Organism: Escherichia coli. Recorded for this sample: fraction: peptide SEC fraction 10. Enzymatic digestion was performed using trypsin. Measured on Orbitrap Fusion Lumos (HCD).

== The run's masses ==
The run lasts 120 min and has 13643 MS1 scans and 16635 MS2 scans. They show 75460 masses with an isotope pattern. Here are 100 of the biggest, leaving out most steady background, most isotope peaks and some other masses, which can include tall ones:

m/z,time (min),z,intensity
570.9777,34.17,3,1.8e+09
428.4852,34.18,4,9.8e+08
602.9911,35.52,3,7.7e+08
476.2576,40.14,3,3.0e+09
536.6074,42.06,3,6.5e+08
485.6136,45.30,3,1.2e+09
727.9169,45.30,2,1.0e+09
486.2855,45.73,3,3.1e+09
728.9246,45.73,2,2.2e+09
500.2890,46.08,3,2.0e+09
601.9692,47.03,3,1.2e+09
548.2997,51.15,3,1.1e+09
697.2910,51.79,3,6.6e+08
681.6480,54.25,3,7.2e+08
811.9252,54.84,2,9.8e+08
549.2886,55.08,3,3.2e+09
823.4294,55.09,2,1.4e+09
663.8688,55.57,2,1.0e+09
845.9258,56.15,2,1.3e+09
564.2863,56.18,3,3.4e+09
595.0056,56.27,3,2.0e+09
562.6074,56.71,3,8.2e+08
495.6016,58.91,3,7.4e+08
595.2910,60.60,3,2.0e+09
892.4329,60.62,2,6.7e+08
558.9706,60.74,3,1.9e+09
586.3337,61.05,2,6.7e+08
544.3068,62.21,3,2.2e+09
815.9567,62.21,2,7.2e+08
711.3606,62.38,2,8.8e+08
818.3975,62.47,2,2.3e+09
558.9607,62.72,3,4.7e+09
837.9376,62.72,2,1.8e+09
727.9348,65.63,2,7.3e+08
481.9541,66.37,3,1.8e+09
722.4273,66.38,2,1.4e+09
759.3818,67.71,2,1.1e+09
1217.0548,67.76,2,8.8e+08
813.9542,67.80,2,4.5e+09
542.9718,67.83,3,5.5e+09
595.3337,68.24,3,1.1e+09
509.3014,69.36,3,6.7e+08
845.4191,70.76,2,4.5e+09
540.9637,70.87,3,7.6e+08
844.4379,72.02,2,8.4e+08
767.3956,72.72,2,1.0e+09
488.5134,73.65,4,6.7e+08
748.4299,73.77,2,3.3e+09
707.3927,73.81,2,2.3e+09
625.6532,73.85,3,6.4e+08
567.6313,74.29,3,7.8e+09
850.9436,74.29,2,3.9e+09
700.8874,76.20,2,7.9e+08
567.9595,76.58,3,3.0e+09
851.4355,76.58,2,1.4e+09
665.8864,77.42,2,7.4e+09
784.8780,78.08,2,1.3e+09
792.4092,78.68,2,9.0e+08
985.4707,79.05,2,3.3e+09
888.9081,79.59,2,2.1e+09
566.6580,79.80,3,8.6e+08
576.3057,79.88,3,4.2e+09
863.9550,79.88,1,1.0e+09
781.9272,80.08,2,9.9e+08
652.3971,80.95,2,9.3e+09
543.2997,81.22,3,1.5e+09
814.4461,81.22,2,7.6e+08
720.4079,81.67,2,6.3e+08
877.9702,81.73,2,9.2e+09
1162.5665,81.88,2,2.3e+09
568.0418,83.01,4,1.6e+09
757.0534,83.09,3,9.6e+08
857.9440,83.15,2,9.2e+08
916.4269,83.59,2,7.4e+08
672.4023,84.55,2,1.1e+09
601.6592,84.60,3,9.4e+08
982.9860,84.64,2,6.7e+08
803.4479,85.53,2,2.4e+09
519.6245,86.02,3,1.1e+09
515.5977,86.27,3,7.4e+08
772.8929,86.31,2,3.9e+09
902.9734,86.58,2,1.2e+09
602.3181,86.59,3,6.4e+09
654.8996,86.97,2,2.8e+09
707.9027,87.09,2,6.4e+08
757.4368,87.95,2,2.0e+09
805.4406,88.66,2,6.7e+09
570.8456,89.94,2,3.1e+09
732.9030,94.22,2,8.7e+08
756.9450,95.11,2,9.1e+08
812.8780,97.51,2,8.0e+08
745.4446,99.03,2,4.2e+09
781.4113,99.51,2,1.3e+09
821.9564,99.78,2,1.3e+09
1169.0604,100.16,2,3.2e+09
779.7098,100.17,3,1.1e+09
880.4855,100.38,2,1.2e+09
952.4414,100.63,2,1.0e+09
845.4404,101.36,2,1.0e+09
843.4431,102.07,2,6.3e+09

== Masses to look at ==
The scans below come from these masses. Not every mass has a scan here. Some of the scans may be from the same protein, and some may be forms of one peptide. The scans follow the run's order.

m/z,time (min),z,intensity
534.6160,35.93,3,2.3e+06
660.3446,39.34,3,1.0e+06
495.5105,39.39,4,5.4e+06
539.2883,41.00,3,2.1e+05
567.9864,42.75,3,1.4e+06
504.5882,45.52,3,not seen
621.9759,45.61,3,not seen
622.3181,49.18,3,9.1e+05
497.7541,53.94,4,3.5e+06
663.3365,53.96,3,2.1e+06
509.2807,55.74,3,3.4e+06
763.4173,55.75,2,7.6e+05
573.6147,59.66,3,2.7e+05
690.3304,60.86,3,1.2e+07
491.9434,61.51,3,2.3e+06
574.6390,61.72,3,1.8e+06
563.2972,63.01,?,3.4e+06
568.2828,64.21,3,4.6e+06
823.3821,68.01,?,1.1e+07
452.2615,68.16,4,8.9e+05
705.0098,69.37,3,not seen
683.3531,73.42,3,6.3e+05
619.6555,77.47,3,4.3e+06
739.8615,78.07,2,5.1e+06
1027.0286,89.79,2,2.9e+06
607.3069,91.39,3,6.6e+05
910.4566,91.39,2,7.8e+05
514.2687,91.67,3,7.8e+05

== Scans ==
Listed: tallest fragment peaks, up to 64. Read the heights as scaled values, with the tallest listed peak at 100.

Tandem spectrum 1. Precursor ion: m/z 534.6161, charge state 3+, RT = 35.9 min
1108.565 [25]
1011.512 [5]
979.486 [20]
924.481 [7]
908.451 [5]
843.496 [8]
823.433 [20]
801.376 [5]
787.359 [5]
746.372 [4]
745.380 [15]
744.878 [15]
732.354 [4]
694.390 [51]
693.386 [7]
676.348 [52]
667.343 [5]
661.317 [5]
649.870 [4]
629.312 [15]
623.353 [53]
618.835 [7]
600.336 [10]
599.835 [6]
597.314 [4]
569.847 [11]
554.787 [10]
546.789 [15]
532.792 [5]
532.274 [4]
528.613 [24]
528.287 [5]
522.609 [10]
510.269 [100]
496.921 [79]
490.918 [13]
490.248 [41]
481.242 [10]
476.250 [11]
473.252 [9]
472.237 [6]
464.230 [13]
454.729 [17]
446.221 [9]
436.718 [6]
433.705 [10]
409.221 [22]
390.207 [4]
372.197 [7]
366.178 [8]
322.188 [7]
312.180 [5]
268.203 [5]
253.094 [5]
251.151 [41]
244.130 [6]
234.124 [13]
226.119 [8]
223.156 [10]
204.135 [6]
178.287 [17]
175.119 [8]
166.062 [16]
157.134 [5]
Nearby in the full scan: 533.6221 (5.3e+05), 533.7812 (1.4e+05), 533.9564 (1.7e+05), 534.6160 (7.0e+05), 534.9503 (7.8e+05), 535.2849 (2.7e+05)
Labelled peaks:
- y1, 175.119
- y2, 322.188
- y3, 409.221
- y4, 510.269
- y5, 623.353
- y5++, 312.180
- y6, 694.390
- y7, 823.433
- y8, 924.481
- y9, 1011.512
- y10, 1108.565
- y10++, 554.787
- y11++, 618.835
- y12++, 676.348
- y13++, 744.878
- y13+++, 496.921
- b2, 251.151
- b3, 366.178
- b7++, 390.207
- b8, 908.451
- b8++, 454.729
- b9, 979.486
- b9++, 490.248
- b10++, 546.789
- b11++, 597.314
- y12-H2O++, 667.343
- b9-H2O++, 481.242
- a2, 223.156
- precursor-H2O+++, 528.613
- internal-DK, 244.130
- internal-HD, 253.094
- y13++ isotope, 745.380
ID: IHDKPSTEAITSFR
Reliability: 0.99

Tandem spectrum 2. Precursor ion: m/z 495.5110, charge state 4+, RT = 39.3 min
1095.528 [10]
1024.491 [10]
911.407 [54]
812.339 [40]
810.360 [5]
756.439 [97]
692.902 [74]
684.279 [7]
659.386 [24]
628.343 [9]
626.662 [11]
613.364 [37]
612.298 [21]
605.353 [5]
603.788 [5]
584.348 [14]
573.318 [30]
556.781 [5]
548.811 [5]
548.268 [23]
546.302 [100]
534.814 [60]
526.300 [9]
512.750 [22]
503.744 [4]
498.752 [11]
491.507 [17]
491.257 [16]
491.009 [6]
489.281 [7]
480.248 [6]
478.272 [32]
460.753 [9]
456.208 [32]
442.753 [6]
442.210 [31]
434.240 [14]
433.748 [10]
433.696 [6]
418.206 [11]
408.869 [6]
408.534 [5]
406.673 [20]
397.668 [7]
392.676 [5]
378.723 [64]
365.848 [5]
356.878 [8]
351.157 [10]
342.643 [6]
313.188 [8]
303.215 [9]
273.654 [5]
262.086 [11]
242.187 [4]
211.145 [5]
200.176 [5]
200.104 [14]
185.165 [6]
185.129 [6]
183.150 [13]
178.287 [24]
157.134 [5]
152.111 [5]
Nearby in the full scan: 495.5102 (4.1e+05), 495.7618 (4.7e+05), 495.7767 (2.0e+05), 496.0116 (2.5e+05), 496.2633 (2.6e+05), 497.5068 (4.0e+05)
Labelled peaks:
- y2, 303.215
- y2++, 152.111
- y4, 489.281
- y5, 546.302
- y5++, 273.654
- y6, 659.386
- y7, 756.439
- y7++, 378.723
- y8++, 442.753
- y9++, 478.272
- y10++, 534.814
- y10+++, 356.878
- y11++, 584.348
- y16+++, 573.318
- y17+++, 626.662
- b2, 262.086
- b6, 684.279
- b6++, 342.643
- b7, 812.339
- b7++, 406.673
- b8, 911.407
- b8++, 456.208
- b9, 1024.491
- b9++, 512.750
- b10, 1095.528
- b10++, 548.268
- b11++, 612.298
- y8-H2O++, 433.748
- y8-NH3++, 434.240
- y10-NH3++, 526.300
- b7-H2O++, 397.668
- b9-H2O++, 503.744
- b11-NH3++, 603.788
- precursor-H2O++++, 491.009
- precursor-NH3++++, 491.257
- internal-LA-CO, 157.134
- internal-PL-CO, 183.150
- internal-LA, 185.129
- internal-AQ, 200.104
- internal-PL, 211.145
- internal-LAQ, 313.188
- precursor-NH3++++ isotope, 491.507
ID: TC(+57.02)IHGDQVLAQPLGADRK
Reliability: 0.99

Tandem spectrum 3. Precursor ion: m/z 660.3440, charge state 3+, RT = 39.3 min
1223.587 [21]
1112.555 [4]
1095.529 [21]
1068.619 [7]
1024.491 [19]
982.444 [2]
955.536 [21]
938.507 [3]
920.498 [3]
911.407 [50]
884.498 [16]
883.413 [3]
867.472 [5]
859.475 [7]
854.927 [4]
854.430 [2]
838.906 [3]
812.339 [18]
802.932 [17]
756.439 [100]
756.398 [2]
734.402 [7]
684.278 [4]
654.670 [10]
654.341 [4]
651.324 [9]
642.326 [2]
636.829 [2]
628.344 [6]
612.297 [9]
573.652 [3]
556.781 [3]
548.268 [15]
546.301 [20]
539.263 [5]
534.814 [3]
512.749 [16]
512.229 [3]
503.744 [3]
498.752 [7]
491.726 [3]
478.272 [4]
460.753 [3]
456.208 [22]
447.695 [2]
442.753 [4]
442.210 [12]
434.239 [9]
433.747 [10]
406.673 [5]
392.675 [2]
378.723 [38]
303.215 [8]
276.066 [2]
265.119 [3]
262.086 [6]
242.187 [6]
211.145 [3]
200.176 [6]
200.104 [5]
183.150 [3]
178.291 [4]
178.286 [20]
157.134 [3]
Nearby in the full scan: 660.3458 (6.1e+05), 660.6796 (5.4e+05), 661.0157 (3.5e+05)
The same neutral mass as scan 2, at another charge and at about the same time. Recurring here: that scan's b11++, y2, y5, y7, y7++, y8++, y9++ and y10++.
Labelled peaks:
- y2, 303.215
- y5, 546.301
- y7, 756.439
- y7++, 378.723
- y8, 884.498
- y8++, 442.753
- y9, 955.536
- y9++, 478.272
- y10, 1068.619
- y10++, 534.814
- y14++, 734.402
- y15++, 802.932
- y16++, 859.475
- b2, 262.086
- b4, 512.229
- b6, 684.278
- b7, 812.339
- b7++, 406.673
- b8, 911.407
- b8++, 456.208
- b9, 1024.491
- b9++, 512.749
- b10, 1095.529
- b10++, 548.268
- b11, 1223.587
- b11++, 612.297
- b16++, 838.906
- y8-NH3, 867.472
- y8-H2O++, 433.747
- y8-NH3++, 434.239
- y9-NH3, 938.507
- b8-NH3++, 447.695
- b9-H2O++, 503.744
- b10-H2O++, 539.263
- a8, 883.413
- precursor-H2O+++, 654.341
- precursor-NH3+++, 654.670
- internal-PL-CO, 183.150
- internal-AQ, 200.104
- internal-PL, 211.145
ID: TC(+57.02)IHGDQVLAQPLGADRK
Reliability: 0.99

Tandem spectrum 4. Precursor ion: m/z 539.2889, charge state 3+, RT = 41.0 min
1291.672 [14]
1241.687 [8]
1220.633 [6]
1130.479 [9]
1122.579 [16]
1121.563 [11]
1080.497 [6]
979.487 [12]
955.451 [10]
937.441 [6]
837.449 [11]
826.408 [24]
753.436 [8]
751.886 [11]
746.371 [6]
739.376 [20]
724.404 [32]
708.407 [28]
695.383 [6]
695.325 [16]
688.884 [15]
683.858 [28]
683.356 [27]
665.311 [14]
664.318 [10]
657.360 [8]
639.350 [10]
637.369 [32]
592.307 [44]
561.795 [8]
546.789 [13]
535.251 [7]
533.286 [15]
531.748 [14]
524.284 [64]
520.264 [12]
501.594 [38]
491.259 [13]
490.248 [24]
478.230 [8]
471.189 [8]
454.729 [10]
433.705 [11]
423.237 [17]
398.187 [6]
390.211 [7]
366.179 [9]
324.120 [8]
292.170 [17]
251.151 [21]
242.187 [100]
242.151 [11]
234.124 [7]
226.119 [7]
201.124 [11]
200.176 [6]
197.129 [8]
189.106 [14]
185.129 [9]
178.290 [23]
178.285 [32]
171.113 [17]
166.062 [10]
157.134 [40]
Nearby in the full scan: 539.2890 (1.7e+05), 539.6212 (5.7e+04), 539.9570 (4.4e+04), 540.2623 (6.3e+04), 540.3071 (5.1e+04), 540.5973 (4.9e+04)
Against scan 1, the neutral mass is about 14.02 Da heavier. Shared peaks include that scan's b2, b3, b7++, b8++, b9, b9++ and b10++. Shifted by that mass: that scan's y3 to 423.237, y4 to 524.284, y5 to 637.369, y6 to 708.407, y7 to 837.449.
Labelled peaks:
- y3, 423.237
- y4, 524.284
- y5, 637.369
- y6, 708.407
- y7, 837.449
- y10, 1122.579
- y10++, 561.795
- y12++, 683.356
- y13++, 751.886
- y13+++, 501.594
- b2, 251.151
- b3, 366.179
- b7++, 390.211
- b8++, 454.729
- b9, 979.487
- b9++, 490.248
- b10++, 546.789
- precursor-H2O+++, 533.286
- y12++ isotope, 683.858
ID: IHDKPSTEAITSFR(+14.02)
Reliability: 0.85

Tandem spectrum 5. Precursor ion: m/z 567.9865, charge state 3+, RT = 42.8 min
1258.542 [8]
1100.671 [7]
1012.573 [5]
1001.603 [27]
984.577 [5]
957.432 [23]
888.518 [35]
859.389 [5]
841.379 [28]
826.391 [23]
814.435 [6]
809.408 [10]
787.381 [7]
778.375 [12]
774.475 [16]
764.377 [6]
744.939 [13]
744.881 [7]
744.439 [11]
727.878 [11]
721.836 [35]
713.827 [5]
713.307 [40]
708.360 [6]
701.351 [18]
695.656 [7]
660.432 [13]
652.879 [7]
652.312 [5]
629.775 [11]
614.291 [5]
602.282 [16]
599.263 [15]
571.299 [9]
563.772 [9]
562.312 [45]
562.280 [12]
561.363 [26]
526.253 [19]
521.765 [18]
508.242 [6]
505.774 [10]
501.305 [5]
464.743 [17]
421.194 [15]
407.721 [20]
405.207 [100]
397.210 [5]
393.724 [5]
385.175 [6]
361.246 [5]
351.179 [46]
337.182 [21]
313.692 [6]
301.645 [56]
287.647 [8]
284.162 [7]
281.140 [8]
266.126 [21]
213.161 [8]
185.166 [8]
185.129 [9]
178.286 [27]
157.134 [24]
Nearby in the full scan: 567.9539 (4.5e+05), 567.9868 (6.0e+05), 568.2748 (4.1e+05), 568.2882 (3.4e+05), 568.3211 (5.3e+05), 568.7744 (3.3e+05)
Labelled peaks:
- y3, 361.246
- y5, 561.363
- y6, 660.432
- y7, 774.475
- y8, 888.518
- y9, 1001.603
- y9++, 501.305
- y10, 1100.671
- b2, 266.126
- b5, 602.282
- b5++, 301.645
- b6, 701.351
- b6++, 351.179
- b7, 814.435
- b7++, 407.721
- b8++, 464.743
- b9++, 521.765
- b10++, 571.299
- y9-NH3, 984.577
- b3-H2O, 385.175
- precursor-NH3+++, 562.312
- internal-VL-CO, 185.166
- internal-VL, 213.161
ID: HQHQAVLNNVSLTLK
Reliability: 0.99

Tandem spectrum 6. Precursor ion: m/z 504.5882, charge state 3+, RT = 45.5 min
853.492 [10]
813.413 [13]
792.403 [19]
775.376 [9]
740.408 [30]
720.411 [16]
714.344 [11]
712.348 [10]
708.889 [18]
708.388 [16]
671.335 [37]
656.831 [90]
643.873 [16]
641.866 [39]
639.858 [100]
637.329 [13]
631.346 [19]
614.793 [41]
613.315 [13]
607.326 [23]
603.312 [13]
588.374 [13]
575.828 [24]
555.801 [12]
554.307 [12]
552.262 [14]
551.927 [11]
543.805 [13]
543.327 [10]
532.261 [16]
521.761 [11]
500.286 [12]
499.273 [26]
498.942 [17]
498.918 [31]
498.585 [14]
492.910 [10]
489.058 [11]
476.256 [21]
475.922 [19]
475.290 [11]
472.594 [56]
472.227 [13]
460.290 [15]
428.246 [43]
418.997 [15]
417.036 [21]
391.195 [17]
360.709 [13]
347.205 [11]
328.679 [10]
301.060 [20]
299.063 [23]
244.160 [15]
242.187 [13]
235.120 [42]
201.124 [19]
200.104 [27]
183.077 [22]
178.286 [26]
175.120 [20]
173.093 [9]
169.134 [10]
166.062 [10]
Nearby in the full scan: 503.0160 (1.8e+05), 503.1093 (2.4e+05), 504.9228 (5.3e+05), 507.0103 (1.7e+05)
Labelled peaks:
- y1, 175.120
- y4, 554.307
- y6, 740.408
- y7, 853.492
- y10++, 555.801
- y11++, 613.315
- y12++, 656.831
- b2, 200.104
- y13-NH3++, 712.348
- b2-NH3, 183.077
- precursor-H2O+++, 498.585
- precursor-NH3+++, 498.918
ID: AQSDADALSVHLER
Reliability: 0.99
Another precursor seems to contribute: QTHQTPVIM(+15.99)LTAR (3+, m/z 504.61): y3 347.205, y4 460.290, y5 607.326, y6 720.411, b7 792.403

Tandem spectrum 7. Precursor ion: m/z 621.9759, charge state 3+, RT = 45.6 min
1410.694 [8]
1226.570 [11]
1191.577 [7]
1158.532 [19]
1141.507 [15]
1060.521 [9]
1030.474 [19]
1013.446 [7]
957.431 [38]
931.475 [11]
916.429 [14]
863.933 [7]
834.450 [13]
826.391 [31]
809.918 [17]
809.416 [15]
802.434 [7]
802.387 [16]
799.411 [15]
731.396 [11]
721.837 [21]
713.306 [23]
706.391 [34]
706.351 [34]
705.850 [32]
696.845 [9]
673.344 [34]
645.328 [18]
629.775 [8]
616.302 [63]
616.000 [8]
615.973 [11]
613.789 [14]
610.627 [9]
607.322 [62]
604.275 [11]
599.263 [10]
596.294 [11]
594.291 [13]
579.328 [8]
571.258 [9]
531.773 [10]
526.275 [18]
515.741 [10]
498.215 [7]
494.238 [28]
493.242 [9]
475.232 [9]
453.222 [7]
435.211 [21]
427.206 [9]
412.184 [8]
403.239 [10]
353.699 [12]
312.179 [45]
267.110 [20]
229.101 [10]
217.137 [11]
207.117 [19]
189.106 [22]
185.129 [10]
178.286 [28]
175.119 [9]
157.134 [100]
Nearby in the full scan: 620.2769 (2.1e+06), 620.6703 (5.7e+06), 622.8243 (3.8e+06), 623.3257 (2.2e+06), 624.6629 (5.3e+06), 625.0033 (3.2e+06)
Labelled peaks:
- y1, 175.119
- y2, 312.179
- y3, 427.206
- y4, 526.275
- y5, 673.344
- y6, 802.387
- y7, 916.429
- y8, 1030.474
- y8++, 515.741
- y9, 1158.532
- y13++, 799.411
- y14++, 863.933
- b2, 267.110
- b4, 494.238
- b5, 607.322
- b6, 706.391
- b6++, 353.699
- b7, 834.450
- b9++, 531.773
- b10, 1191.577
- b10++, 596.294
- y8-NH3, 1013.446
- y9-NH3, 1141.507
- y9-NH3++, 571.258
- b8-NH3, 931.475
- a5, 579.328
- precursor-H2O+++, 615.973
- precursor-NH3+++, 616.302
ID: HELNIVQNNEFVDHR
Reliability: 0.99

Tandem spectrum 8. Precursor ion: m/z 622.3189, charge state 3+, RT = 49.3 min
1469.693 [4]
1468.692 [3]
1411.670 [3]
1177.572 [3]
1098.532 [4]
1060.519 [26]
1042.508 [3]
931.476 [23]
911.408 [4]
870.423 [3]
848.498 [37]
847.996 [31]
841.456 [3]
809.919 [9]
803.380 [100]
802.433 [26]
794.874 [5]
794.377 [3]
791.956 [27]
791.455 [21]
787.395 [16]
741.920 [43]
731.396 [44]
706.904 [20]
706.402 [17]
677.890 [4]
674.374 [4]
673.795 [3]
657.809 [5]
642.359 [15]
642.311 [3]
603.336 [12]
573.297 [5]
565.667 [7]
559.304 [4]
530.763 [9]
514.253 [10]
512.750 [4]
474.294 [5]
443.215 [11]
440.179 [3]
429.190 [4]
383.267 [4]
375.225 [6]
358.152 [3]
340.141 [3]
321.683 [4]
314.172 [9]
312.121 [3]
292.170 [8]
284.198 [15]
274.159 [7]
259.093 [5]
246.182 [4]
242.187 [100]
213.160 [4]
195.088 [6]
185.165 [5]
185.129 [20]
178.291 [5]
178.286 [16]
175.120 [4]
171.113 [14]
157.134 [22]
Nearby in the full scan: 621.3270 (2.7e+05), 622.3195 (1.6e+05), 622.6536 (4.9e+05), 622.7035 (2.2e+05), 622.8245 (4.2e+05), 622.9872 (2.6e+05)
Labelled peaks: -
ID: no confident match

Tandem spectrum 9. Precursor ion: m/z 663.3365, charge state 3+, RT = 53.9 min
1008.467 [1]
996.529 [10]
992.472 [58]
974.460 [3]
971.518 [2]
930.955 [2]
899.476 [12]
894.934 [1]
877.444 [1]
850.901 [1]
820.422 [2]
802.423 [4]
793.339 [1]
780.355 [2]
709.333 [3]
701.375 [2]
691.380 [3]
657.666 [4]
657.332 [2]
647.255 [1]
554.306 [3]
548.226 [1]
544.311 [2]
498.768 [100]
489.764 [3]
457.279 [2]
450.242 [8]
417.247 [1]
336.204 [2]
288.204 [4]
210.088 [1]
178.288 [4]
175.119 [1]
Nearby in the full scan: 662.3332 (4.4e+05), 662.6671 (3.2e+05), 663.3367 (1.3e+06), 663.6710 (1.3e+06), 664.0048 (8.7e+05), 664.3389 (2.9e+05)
Labelled peaks:
- y1, 175.119
- y2, 288.204
- y3, 417.247
- y4, 554.306
- y5, 701.375
- y6, 802.423
- y7, 899.476
- y7++, 450.242
- y8, 996.529
- y8++, 498.768
- y16++, 894.934
- b5, 457.279
- b6, 544.311
- b7, 691.380
- b8, 820.422
- b9, 877.444
- b10, 992.472
- b16++, 850.901
- y8-H2O++, 489.764
- b10-H2O, 974.460
- b14-NH3++, 709.333
- precursor-H2O+++, 657.332
- precursor-NH3+++, 657.666
ID: KASGLSFEGDPPTFHELR
Reliability: 0.99

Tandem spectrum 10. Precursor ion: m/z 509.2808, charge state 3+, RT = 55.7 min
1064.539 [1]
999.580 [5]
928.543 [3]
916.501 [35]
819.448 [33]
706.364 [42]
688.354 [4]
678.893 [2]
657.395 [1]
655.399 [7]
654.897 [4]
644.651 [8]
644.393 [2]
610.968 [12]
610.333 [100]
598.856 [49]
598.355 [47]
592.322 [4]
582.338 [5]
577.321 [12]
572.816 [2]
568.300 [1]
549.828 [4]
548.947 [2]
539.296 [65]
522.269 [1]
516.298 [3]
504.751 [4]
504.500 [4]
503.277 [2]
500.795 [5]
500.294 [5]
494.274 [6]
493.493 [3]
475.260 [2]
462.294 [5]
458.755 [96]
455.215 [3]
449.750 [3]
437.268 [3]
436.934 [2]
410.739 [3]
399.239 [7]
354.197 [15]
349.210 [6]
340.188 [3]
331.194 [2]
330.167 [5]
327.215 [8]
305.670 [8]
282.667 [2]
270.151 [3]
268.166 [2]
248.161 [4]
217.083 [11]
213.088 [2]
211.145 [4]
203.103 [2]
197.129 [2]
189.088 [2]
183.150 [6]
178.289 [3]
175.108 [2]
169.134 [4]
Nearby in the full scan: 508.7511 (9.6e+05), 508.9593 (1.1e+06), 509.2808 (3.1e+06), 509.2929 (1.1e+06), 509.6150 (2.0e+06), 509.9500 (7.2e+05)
Labelled peaks:
- y2, 248.161
- y3, 349.210
- y3++, 175.108
- y4, 462.294
- y5, 577.321
- y6, 706.364
- y7, 819.448
- y8, 916.501
- y8++, 458.755
- y9++, 494.274
- b3, 327.215
- b5, 539.296
- b5++, 270.151
- b6, 610.333
- b6++, 305.670
- b7++, 354.197
- b8++, 410.739
- b9++, 475.260
- b10, 1064.539
- y6-H2O, 688.354
- y8-H2O++, 449.750
- b5-NH3, 522.269
- b6-H2O, 592.322
- a6, 582.338
- precursor-H2O+++, 503.277
- internal-LP-CO, 183.150
- internal-TT, 203.103
- internal-LP, 211.145
- internal-PD, 213.088
- internal-GLP, 268.166
- internal-PLE, 340.188
- internal-PLED, 455.215
- internal-PLEDI, 568.300
ID: RGLPDAPLEDITTK
Reliability: 0.99
Another precursor seems to contribute: TDIPVAGGAVKPLMR (3+, m/z 508.96): b2 217.083, b3 330.167, y4 516.298, y5 644.393, y9 928.543, y10 999.580

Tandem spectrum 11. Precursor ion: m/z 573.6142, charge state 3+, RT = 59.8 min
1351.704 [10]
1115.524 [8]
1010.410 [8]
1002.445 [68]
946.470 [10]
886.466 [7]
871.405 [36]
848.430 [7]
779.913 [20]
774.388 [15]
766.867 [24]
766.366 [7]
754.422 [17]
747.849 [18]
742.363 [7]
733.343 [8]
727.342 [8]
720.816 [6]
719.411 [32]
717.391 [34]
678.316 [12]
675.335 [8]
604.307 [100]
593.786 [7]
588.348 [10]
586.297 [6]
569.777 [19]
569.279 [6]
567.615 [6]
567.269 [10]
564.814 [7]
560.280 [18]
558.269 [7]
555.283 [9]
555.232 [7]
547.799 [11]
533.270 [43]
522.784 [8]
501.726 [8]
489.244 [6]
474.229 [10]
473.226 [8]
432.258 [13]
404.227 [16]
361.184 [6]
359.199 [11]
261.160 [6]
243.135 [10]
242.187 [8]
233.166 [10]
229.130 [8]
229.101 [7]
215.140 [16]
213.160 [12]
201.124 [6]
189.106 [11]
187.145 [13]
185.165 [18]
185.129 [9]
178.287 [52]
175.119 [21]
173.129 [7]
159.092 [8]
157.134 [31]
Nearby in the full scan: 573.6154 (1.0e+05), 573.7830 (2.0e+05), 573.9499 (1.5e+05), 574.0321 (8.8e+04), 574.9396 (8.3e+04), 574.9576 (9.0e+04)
Labelled peaks:
- y1, 175.119
- y3, 404.227
- y4, 533.270
- y5, 604.307
- y6, 717.391
- y6++, 359.199
- y7, 848.430
- y8++, 489.244
- b6, 742.363
- b7, 871.405
- b8, 1002.445
- b8++, 501.726
- b9, 1115.524
- b9++, 558.269
- b10++, 593.786
- y5-H2O, 586.297
- precursor-H2O+++, 567.615
- internal-LA-CO, 157.134
- internal-LA, 185.129
ID: KFM(+15.99)VGYEMLAETQR
Reliability: 0.99

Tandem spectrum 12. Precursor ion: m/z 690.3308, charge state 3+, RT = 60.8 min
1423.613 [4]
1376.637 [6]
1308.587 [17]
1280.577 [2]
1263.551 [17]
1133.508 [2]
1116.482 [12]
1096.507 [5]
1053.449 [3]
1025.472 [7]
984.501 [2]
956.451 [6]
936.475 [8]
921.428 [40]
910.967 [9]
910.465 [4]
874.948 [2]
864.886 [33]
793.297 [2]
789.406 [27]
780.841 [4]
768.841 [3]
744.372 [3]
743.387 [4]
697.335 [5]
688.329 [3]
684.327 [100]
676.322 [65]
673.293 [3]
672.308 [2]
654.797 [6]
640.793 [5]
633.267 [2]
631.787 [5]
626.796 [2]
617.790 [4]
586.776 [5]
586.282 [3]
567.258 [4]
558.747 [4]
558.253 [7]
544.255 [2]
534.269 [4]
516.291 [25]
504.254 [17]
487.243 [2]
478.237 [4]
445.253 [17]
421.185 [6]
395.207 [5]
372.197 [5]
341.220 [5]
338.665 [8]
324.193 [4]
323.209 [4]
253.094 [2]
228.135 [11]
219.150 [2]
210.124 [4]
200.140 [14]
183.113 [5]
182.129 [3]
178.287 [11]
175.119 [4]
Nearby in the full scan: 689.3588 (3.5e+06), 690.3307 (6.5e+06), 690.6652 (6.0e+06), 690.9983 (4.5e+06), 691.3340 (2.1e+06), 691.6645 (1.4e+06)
Labelled peaks:
- y1, 175.119
- y4, 445.253
- y5, 516.291
- y6, 676.322
- y6++, 338.665
- y7, 789.406
- y7++, 395.207
- y8, 936.475
- y9, 1096.507
- y11, 1308.587
- y11++, 654.797
- y12, 1423.613
- y13++, 780.841
- y15++, 864.886
- y16++, 921.428
- b2, 228.135
- b3, 341.220
- b9++, 487.243
- b10, 1133.508
- b10++, 567.258
- b11, 1280.577
- b11++, 640.793
- b12++, 697.335
- b2-H2O, 210.124
- b3-H2O, 323.209
- b3-NH3, 324.193
- b7-H2O, 743.387
- b7-NH3, 744.372
- b7-H2O++, 372.197
- b9-NH3, 956.451
- b9-H2O++, 478.237
- b10-NH3, 1116.482
- b10-H2O++, 558.253
- b10-NH3++, 558.747
- b11-NH3, 1263.551
- b11-H2O++, 631.787
- b12-NH3, 1376.637
- b12-H2O++, 688.329
- b13-NH3++, 768.841
- a2, 200.140
- precursor-H2O+++, 684.327
- internal-HD, 253.094
- internal-PAHD, 421.185
- internal-PAHDPD, 633.267
ID: QVLPAHDPDC(+57.02)FLC(+57.02)AGNVR
Reliability: 0.99

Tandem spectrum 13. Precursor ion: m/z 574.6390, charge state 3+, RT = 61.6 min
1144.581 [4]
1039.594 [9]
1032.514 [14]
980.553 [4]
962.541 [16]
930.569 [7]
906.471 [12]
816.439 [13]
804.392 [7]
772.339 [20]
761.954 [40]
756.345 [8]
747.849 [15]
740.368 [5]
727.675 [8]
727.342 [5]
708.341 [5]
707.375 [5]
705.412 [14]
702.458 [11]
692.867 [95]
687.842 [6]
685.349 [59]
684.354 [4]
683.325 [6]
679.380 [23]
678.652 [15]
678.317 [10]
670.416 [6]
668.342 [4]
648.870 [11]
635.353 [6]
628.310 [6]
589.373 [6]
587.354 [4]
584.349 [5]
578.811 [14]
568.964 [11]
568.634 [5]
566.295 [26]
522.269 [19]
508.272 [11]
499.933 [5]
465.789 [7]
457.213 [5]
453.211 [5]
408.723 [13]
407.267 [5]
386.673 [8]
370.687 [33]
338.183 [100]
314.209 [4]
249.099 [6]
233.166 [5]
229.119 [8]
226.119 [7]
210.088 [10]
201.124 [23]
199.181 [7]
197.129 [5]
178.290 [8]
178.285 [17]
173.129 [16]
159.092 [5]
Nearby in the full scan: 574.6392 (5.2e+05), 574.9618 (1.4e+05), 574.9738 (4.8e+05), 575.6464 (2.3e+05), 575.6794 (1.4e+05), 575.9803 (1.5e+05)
Labelled peaks:
- y2, 338.183
- y3, 453.211
- y4, 566.295
- y5, 679.380
- y6, 816.439
- y6++, 408.723
- y8++, 508.272
- y9, 1144.581
- y11++, 685.349
- y12+++, 499.933
- b6, 707.375
- b8, 906.471
- b9++, 522.269
- b10++, 578.811
- b11++, 635.353
- b12++, 692.867
- y10-NH3++, 628.310
- b12-NH3++, 684.354
- a2, 197.129
- precursor-H2O+++, 568.634
- precursor-NH3+++, 568.964
- internal-LD-CO, 201.124
- internal-PQ, 226.119
- internal-LD, 229.119
ID: (-17.03)-QLKPQEAQHLLDYR
Reliability: 0.99

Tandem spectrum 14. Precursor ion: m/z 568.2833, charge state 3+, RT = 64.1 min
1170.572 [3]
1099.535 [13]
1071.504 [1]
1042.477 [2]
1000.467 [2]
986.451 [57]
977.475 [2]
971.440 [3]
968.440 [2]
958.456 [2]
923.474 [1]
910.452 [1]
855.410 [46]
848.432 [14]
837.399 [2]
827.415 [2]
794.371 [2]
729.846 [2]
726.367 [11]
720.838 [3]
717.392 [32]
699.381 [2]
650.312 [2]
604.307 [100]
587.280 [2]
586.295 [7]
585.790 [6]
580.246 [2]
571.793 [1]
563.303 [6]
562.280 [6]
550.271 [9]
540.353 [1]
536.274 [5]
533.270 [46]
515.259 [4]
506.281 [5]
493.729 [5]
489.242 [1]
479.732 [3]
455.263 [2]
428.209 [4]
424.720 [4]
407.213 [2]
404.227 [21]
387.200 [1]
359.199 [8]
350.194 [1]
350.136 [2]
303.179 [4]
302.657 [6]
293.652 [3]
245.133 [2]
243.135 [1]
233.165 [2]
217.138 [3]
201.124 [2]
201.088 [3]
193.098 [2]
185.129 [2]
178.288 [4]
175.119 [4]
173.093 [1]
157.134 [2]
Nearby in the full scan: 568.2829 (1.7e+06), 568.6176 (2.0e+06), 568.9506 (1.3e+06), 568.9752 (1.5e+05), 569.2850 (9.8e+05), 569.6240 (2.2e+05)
Compared with scan 11, this peptide measures about 15.99 Da lighter. Recurring here: scan 11's y1, y3, y4, y5, y6, y6++, y7 and y8++. Moved by the same mass, divided by the ion's charge: scan 11's b6 to 726.367, b7 to 855.410, b8 to 986.451, b8++ to 493.729, b9 to 1099.535.
Labelled peaks:
- y1, 175.119
- y2, 303.179
- y3, 404.227
- y4, 533.270
- y5, 604.307
- y5++, 302.657
- y6, 717.392
- y6++, 359.199
- y7, 848.432
- y7++, 424.720
- y8, 977.475
- y8++, 489.242
- b3, 407.213
- b4, 506.281
- b5, 563.303
- b6, 726.367
- b7, 855.410
- b7++, 428.209
- b8, 986.451
- b8++, 493.729
- b9, 1099.535
- b9++, 550.271
- b10, 1170.572
- b10++, 585.790
- b11++, 650.312
- y3-NH3, 387.200
- y4-H2O, 515.259
- y5-H2O, 586.295
- y5-NH3, 587.280
- y5-H2O++, 293.652
- y6-H2O, 699.381
- y6-H2O++, 350.194
- b4-NH3++, 245.133
- b7-H2O, 837.399
- b8-H2O, 968.440
- a7, 827.415
- a8, 958.456
- precursor-H2O+++, 562.280
- internal-LA-CO, 157.134
- internal-AE-CO, 173.093
- internal-LA, 185.129
- internal-AE, 201.088
- internal-GYE, 350.136
ID: KFMVGYEMLAETQR
Reliability: 0.99

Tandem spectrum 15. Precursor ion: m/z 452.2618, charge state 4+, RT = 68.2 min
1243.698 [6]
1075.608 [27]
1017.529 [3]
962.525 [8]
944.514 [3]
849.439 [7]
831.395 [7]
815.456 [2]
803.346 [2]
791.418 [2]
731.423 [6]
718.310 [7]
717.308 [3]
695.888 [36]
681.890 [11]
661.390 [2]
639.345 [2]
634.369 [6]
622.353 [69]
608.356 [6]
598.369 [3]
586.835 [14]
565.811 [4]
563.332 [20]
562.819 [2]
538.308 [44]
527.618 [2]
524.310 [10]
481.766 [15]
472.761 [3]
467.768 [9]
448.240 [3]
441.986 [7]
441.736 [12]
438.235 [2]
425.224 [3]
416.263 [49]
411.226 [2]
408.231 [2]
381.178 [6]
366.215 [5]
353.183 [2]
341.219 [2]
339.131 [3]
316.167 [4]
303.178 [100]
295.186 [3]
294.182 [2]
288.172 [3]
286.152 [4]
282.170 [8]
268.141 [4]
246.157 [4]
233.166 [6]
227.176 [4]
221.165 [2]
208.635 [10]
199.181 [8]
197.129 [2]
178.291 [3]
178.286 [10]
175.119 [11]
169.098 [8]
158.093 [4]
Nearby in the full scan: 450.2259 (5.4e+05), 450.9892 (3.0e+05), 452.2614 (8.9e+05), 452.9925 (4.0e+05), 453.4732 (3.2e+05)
Labelled peaks:
- y1, 175.119
- y2, 246.157
- y3, 303.178
- y4, 416.263
- y4++, 208.635
- y5, 563.332
- y5++, 282.170
- y6, 634.369
- y7, 731.423
- y7++, 366.215
- b2, 227.176
- b3, 341.219
- b7, 815.456
- b7++, 408.231
- b8, 962.525
- b8++, 481.766
- b9, 1075.608
- b9++, 538.308
- b10++, 586.835
- b11, 1243.698
- b11++, 622.353
- b12++, 695.888
- y1-NH3, 158.093
- y3-NH3, 286.152
- b8-H2O, 944.514
- b8-H2O++, 472.761
- a2, 199.181
- internal-PA, 169.098
- internal-PAF, 316.167
ID: IINIHHSFLPAFIGAR
Reliability: 0.99

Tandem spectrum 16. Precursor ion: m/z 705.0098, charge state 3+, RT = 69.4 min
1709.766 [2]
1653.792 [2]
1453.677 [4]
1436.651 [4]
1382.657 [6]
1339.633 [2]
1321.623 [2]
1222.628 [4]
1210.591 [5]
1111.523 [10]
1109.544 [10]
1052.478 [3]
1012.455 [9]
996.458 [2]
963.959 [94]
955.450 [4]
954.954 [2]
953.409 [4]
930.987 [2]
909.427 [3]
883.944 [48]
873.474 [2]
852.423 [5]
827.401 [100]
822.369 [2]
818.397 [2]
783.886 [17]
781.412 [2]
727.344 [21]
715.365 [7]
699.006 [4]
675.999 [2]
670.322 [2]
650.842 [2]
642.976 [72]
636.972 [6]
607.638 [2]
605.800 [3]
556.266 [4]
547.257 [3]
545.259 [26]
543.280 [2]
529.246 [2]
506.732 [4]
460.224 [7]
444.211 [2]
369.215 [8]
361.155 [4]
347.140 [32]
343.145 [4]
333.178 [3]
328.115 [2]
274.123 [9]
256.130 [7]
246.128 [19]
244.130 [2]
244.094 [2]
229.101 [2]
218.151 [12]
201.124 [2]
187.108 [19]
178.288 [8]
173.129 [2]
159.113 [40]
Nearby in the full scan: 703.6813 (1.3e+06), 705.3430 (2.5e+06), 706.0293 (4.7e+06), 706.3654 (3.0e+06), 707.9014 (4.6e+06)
Labelled peaks:
- y2, 218.151
- y3, 333.178
- y5, 545.259
- y7, 715.365
- y8, 852.423
- y9, 1012.455
- y9++, 506.732
- y10, 1111.523
- y10++, 556.266
- y11, 1210.591
- y11++, 605.800
- y12, 1339.633
- y12++, 670.322
- y13, 1453.677
- y13++, 727.344
- y14++, 783.886
- y15, 1653.792
- y15++, 827.401
- y16++, 883.944
- y17++, 963.959
- y17+++, 642.976
- y18+++, 675.999
- b2, 187.108
- b3, 347.140
- b4, 460.224
- b5, 547.257
- y2-NH3, 201.124
- y12-H2O, 1321.623
- y13-NH3, 1436.651
- y15-H2O++, 818.397
- y17-H2O++, 954.954
- y17-NH3++, 955.450
- b5-H2O, 529.246
- a2, 159.113
- precursor-H2O+++, 699.006
- internal-NE, 244.094
- internal-C(+57.02)I-CO, 246.128
- internal-C(+57.02)I, 274.123
- internal-PDD, 328.115
- internal-C(+57.02)IS-H2O, 343.145
- internal-C(+57.02)IS, 361.155
- internal-SINE, 444.211
ID: SVC(+57.02)ISINEVVC(+57.02)HGIPDDAK
Reliability: 0.99

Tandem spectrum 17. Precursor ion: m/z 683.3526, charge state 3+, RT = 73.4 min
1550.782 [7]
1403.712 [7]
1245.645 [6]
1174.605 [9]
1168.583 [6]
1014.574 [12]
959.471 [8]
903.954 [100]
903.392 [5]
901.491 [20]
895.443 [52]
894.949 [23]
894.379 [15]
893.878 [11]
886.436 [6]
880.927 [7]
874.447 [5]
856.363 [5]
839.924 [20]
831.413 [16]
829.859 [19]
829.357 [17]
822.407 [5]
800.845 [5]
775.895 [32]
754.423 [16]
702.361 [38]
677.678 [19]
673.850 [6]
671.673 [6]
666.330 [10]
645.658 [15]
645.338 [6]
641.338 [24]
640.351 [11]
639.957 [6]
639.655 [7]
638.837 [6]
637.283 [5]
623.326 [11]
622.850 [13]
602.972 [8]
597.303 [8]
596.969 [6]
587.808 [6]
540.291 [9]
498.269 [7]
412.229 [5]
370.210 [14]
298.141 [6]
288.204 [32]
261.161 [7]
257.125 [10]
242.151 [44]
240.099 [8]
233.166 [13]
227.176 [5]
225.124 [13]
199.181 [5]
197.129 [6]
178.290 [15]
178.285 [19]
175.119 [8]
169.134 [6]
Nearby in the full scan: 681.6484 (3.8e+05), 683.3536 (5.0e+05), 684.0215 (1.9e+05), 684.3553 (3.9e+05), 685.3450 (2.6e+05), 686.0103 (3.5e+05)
Labelled peaks:
- y1, 175.119
- y2, 288.204
- y4, 540.291
- y5, 641.338
- y6, 754.423
- y7, 901.491
- y8, 1014.574
- y9, 1174.605
- y9++, 587.808
- y10, 1245.645
- y10++, 623.326
- y11++, 673.850
- y12, 1403.712
- y13, 1550.782
- y13++, 775.895
- y14++, 839.924
- y15++, 903.954
- y15+++, 602.972
- y16+++, 645.658
- b2, 242.151
- b3, 370.210
- b4, 498.269
- b5, 645.338
- b6, 702.361
- b8, 874.447
- b15++, 880.927
- y14-NH3++, 831.413
- y15-H2O++, 894.949
- y15-NH3++, 895.443
- y16-NH3++, 959.471
- b2-NH3, 225.124
- precursor-NH3+++, 677.678
- internal-LF-CO, 233.166
- internal-QQ, 257.125
- internal-LF, 261.161
ID: LQQQFGTAC(+57.02)LFITHDLR
Reliability: 0.99

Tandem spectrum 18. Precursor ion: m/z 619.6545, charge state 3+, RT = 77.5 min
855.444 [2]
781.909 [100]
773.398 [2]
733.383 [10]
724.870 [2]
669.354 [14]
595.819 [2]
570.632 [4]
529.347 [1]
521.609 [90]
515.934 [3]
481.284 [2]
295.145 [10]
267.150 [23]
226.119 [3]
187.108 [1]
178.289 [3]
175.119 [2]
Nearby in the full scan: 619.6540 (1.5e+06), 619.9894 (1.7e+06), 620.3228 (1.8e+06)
Labelled peaks:
- y1, 175.119
- y5, 529.347
- y8++, 481.284
- y10++, 595.819
- y11++, 669.354
- y12++, 733.383
- y13++, 781.909
- y13+++, 521.609
- y14++, 855.444
- y14+++, 570.632
- b2, 295.145
- y12-NH3++, 724.870
- y13-NH3++, 773.398
- a2, 267.150
- internal-PQ, 226.119
ID: FFPQFNDRFEAIAVR
Reliability: 0.99

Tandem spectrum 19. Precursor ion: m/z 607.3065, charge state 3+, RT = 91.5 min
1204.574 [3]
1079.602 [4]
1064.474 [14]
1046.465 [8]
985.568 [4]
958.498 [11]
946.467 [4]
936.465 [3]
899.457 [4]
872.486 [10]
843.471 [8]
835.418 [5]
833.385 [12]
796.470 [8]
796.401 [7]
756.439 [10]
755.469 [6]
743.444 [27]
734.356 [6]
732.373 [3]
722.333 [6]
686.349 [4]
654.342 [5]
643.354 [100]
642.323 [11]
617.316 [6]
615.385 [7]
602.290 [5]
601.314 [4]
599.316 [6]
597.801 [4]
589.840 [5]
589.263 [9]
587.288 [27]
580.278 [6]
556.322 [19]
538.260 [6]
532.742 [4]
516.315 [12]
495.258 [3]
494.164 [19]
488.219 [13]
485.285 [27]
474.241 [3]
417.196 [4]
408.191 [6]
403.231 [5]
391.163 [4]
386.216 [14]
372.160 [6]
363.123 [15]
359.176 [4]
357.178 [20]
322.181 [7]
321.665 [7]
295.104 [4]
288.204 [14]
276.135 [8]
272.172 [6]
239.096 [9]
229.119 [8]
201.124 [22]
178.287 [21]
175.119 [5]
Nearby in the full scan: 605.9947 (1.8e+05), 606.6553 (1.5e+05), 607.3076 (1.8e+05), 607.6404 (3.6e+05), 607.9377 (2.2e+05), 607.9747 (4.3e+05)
Labelled peaks:
- y1, 175.119
- y2, 272.172
- y3, 386.216
- y4, 485.285
- y5, 556.322
- y6, 643.354
- y6++, 322.181
- y7, 756.439
- y8, 843.471
- y9, 958.498
- y11++, 617.316
- y13++, 732.373
- y14++, 796.401
- b2, 229.119
- b3, 357.178
- b4, 488.219
- b5, 587.288
- b6, 734.356
- b9, 1064.474
- b9-H2O, 1046.465
- a2, 201.124
- internal-FQ, 276.135
- internal-QMV, 359.176
- internal-FQD, 391.163
ID: DIQMVFQDSISAVNPR
Reliability: 0.99
Another precursor seems to contribute: ERAEISM(+15.99)LEGAVLDIR (3+, m/z 606.65): y2 288.204, y3 403.231, y4 516.315, b5 599.316, y5 615.385, b6 686.349, y7 743.444, b7 833.385, y8 872.486, b8 946.467, y9 985.568

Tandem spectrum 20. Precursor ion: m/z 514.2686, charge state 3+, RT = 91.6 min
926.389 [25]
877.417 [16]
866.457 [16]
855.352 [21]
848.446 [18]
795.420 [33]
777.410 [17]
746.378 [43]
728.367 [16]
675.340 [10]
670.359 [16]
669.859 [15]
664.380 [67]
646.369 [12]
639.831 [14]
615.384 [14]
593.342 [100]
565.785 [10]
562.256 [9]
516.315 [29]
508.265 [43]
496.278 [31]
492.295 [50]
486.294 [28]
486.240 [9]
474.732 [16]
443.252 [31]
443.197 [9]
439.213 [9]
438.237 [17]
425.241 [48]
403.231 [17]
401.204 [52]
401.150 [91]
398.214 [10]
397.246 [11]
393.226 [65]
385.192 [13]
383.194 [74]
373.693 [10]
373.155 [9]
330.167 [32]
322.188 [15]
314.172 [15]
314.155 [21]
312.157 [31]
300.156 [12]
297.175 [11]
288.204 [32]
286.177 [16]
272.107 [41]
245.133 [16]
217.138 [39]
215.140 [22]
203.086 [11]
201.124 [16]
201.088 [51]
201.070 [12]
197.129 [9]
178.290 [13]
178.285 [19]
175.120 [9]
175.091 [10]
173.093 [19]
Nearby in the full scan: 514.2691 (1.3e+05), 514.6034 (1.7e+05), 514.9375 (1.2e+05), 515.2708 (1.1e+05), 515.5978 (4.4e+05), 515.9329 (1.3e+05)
Labelled peaks:
- y1, 175.120
- y2, 322.188
- y3, 393.226
- y4, 492.295
- y5, 593.342
- y5++, 297.175
- y6, 664.380
- y7, 795.420
- y7++, 398.214
- y8, 866.457
- b2, 245.133
- b5, 562.256
- b6, 675.340
- b7, 746.378
- b8, 877.417
- y6-H2O, 646.369
- y7-H2O, 777.410
- y8-H2O, 848.446
- y12-H2O++, 639.831
- b4-H2O, 443.197
- b7-H2O, 728.367
- a2, 217.138
- precursor-H2O+++, 508.265
- internal-TLA, 286.177
- internal-LDT-H2O, 312.157
- internal-LDT, 330.167
ID: MLDTTLAMATVAFR
Reliability: 0.99

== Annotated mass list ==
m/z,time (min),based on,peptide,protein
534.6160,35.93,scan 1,IHDKPSTEAITSFR,rnr
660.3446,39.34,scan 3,TC(+57.02)IHGDQVLAQPLGADRK,rnr
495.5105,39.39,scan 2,TC(+57.02)IHGDQVLAQPLGADRK,rnr
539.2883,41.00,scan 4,IHDKPSTEAITSFR(+14.02),rnr
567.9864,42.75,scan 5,HQHQAVLNNVSLTLK,nikE
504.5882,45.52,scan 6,AQSDADALSVHLER,selB
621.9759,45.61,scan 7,HELNIVQNNEFVDHR,purU
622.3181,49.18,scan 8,not assigned,-
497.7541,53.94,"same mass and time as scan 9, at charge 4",KASGLSFEGDPPTFHELR,Integrase encoded by prophage CP-933K partial (Q8X3X5)
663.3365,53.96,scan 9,KASGLSFEGDPPTFHELR,Integrase encoded by prophage CP-933K partial (Q8X3X5)
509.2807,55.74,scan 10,RGLPDAPLEDITTK,Integrase encoded by prophage CP-933K partial (Q8X3X5)
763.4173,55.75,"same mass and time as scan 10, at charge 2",RGLPDAPLEDITTK,Integrase encoded by prophage CP-933K partial (Q8X3X5)
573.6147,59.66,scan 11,KFM(+15.99)VGYEMLAETQR,galT
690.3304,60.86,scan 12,QVLPAHDPDC(+57.02)FLC(+57.02)AGNVR,galT
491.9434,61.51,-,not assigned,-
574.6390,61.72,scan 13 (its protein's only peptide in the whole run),(-17.03)-QLKPQEAQHLLDYR,mug (rests on one peptide)
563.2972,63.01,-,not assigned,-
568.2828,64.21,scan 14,KFMVGYEMLAETQR,galT
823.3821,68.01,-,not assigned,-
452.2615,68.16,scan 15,IINIHHSFLPAFIGAR,purU
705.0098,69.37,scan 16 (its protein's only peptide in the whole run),SVC(+57.02)ISINEVVC(+57.02)HGIPDDAK,map (rests on one peptide)
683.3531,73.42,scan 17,LQQQFGTAC(+57.02)LFITHDLR,nikE
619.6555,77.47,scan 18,FFPQFNDRFEAIAVR,epd
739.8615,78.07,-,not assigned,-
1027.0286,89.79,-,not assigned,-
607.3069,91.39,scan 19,DIQMVFQDSISAVNPR,nikE
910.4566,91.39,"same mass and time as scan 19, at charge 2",DIQMVFQDSISAVNPR,nikE
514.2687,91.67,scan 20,MLDTTLAMATVAFR,epd

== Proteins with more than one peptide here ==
- Scans 1, 2, 3 and 4: 2 peptides of Ribonuclease R (rnr, P21499). These scans cover residues 117-134 and 485-498 of its 813 residues.
- Scans 5, 17 and 19: 3 peptides of Nickel import ATP-binding protein NikE (nikE, Q8X4L6). These scans cover residues 22-36, 90-105 and 197-213 of its 268 residues.
- Scans 7 and 15: 2 peptides of Formyltetrahydrofolate deformylase (purU, P37051). These scans cover residues 30-44 and 185-200 of its 280 residues.
- Scans 9 and 10: 2 peptides of Integrase encoded by prophage CP-933K partial (Z0946, Q8X3X5). These scans cover residues 40-53 and 225-242 of its 287 residues.
- Scans 11, 12 and 14: 2 peptides of Galactose-1-phosphate uridylyltransferase (galT, P09148). These scans cover residues 43-60 and 311-324 of its 348 residues.
- Scans 18 and 20: 2 peptides of D-erythrose-4-phosphate dehydrogenase (epd, P0A9B8). These scans cover residues 222-236 and 326-339 of its 339 residues.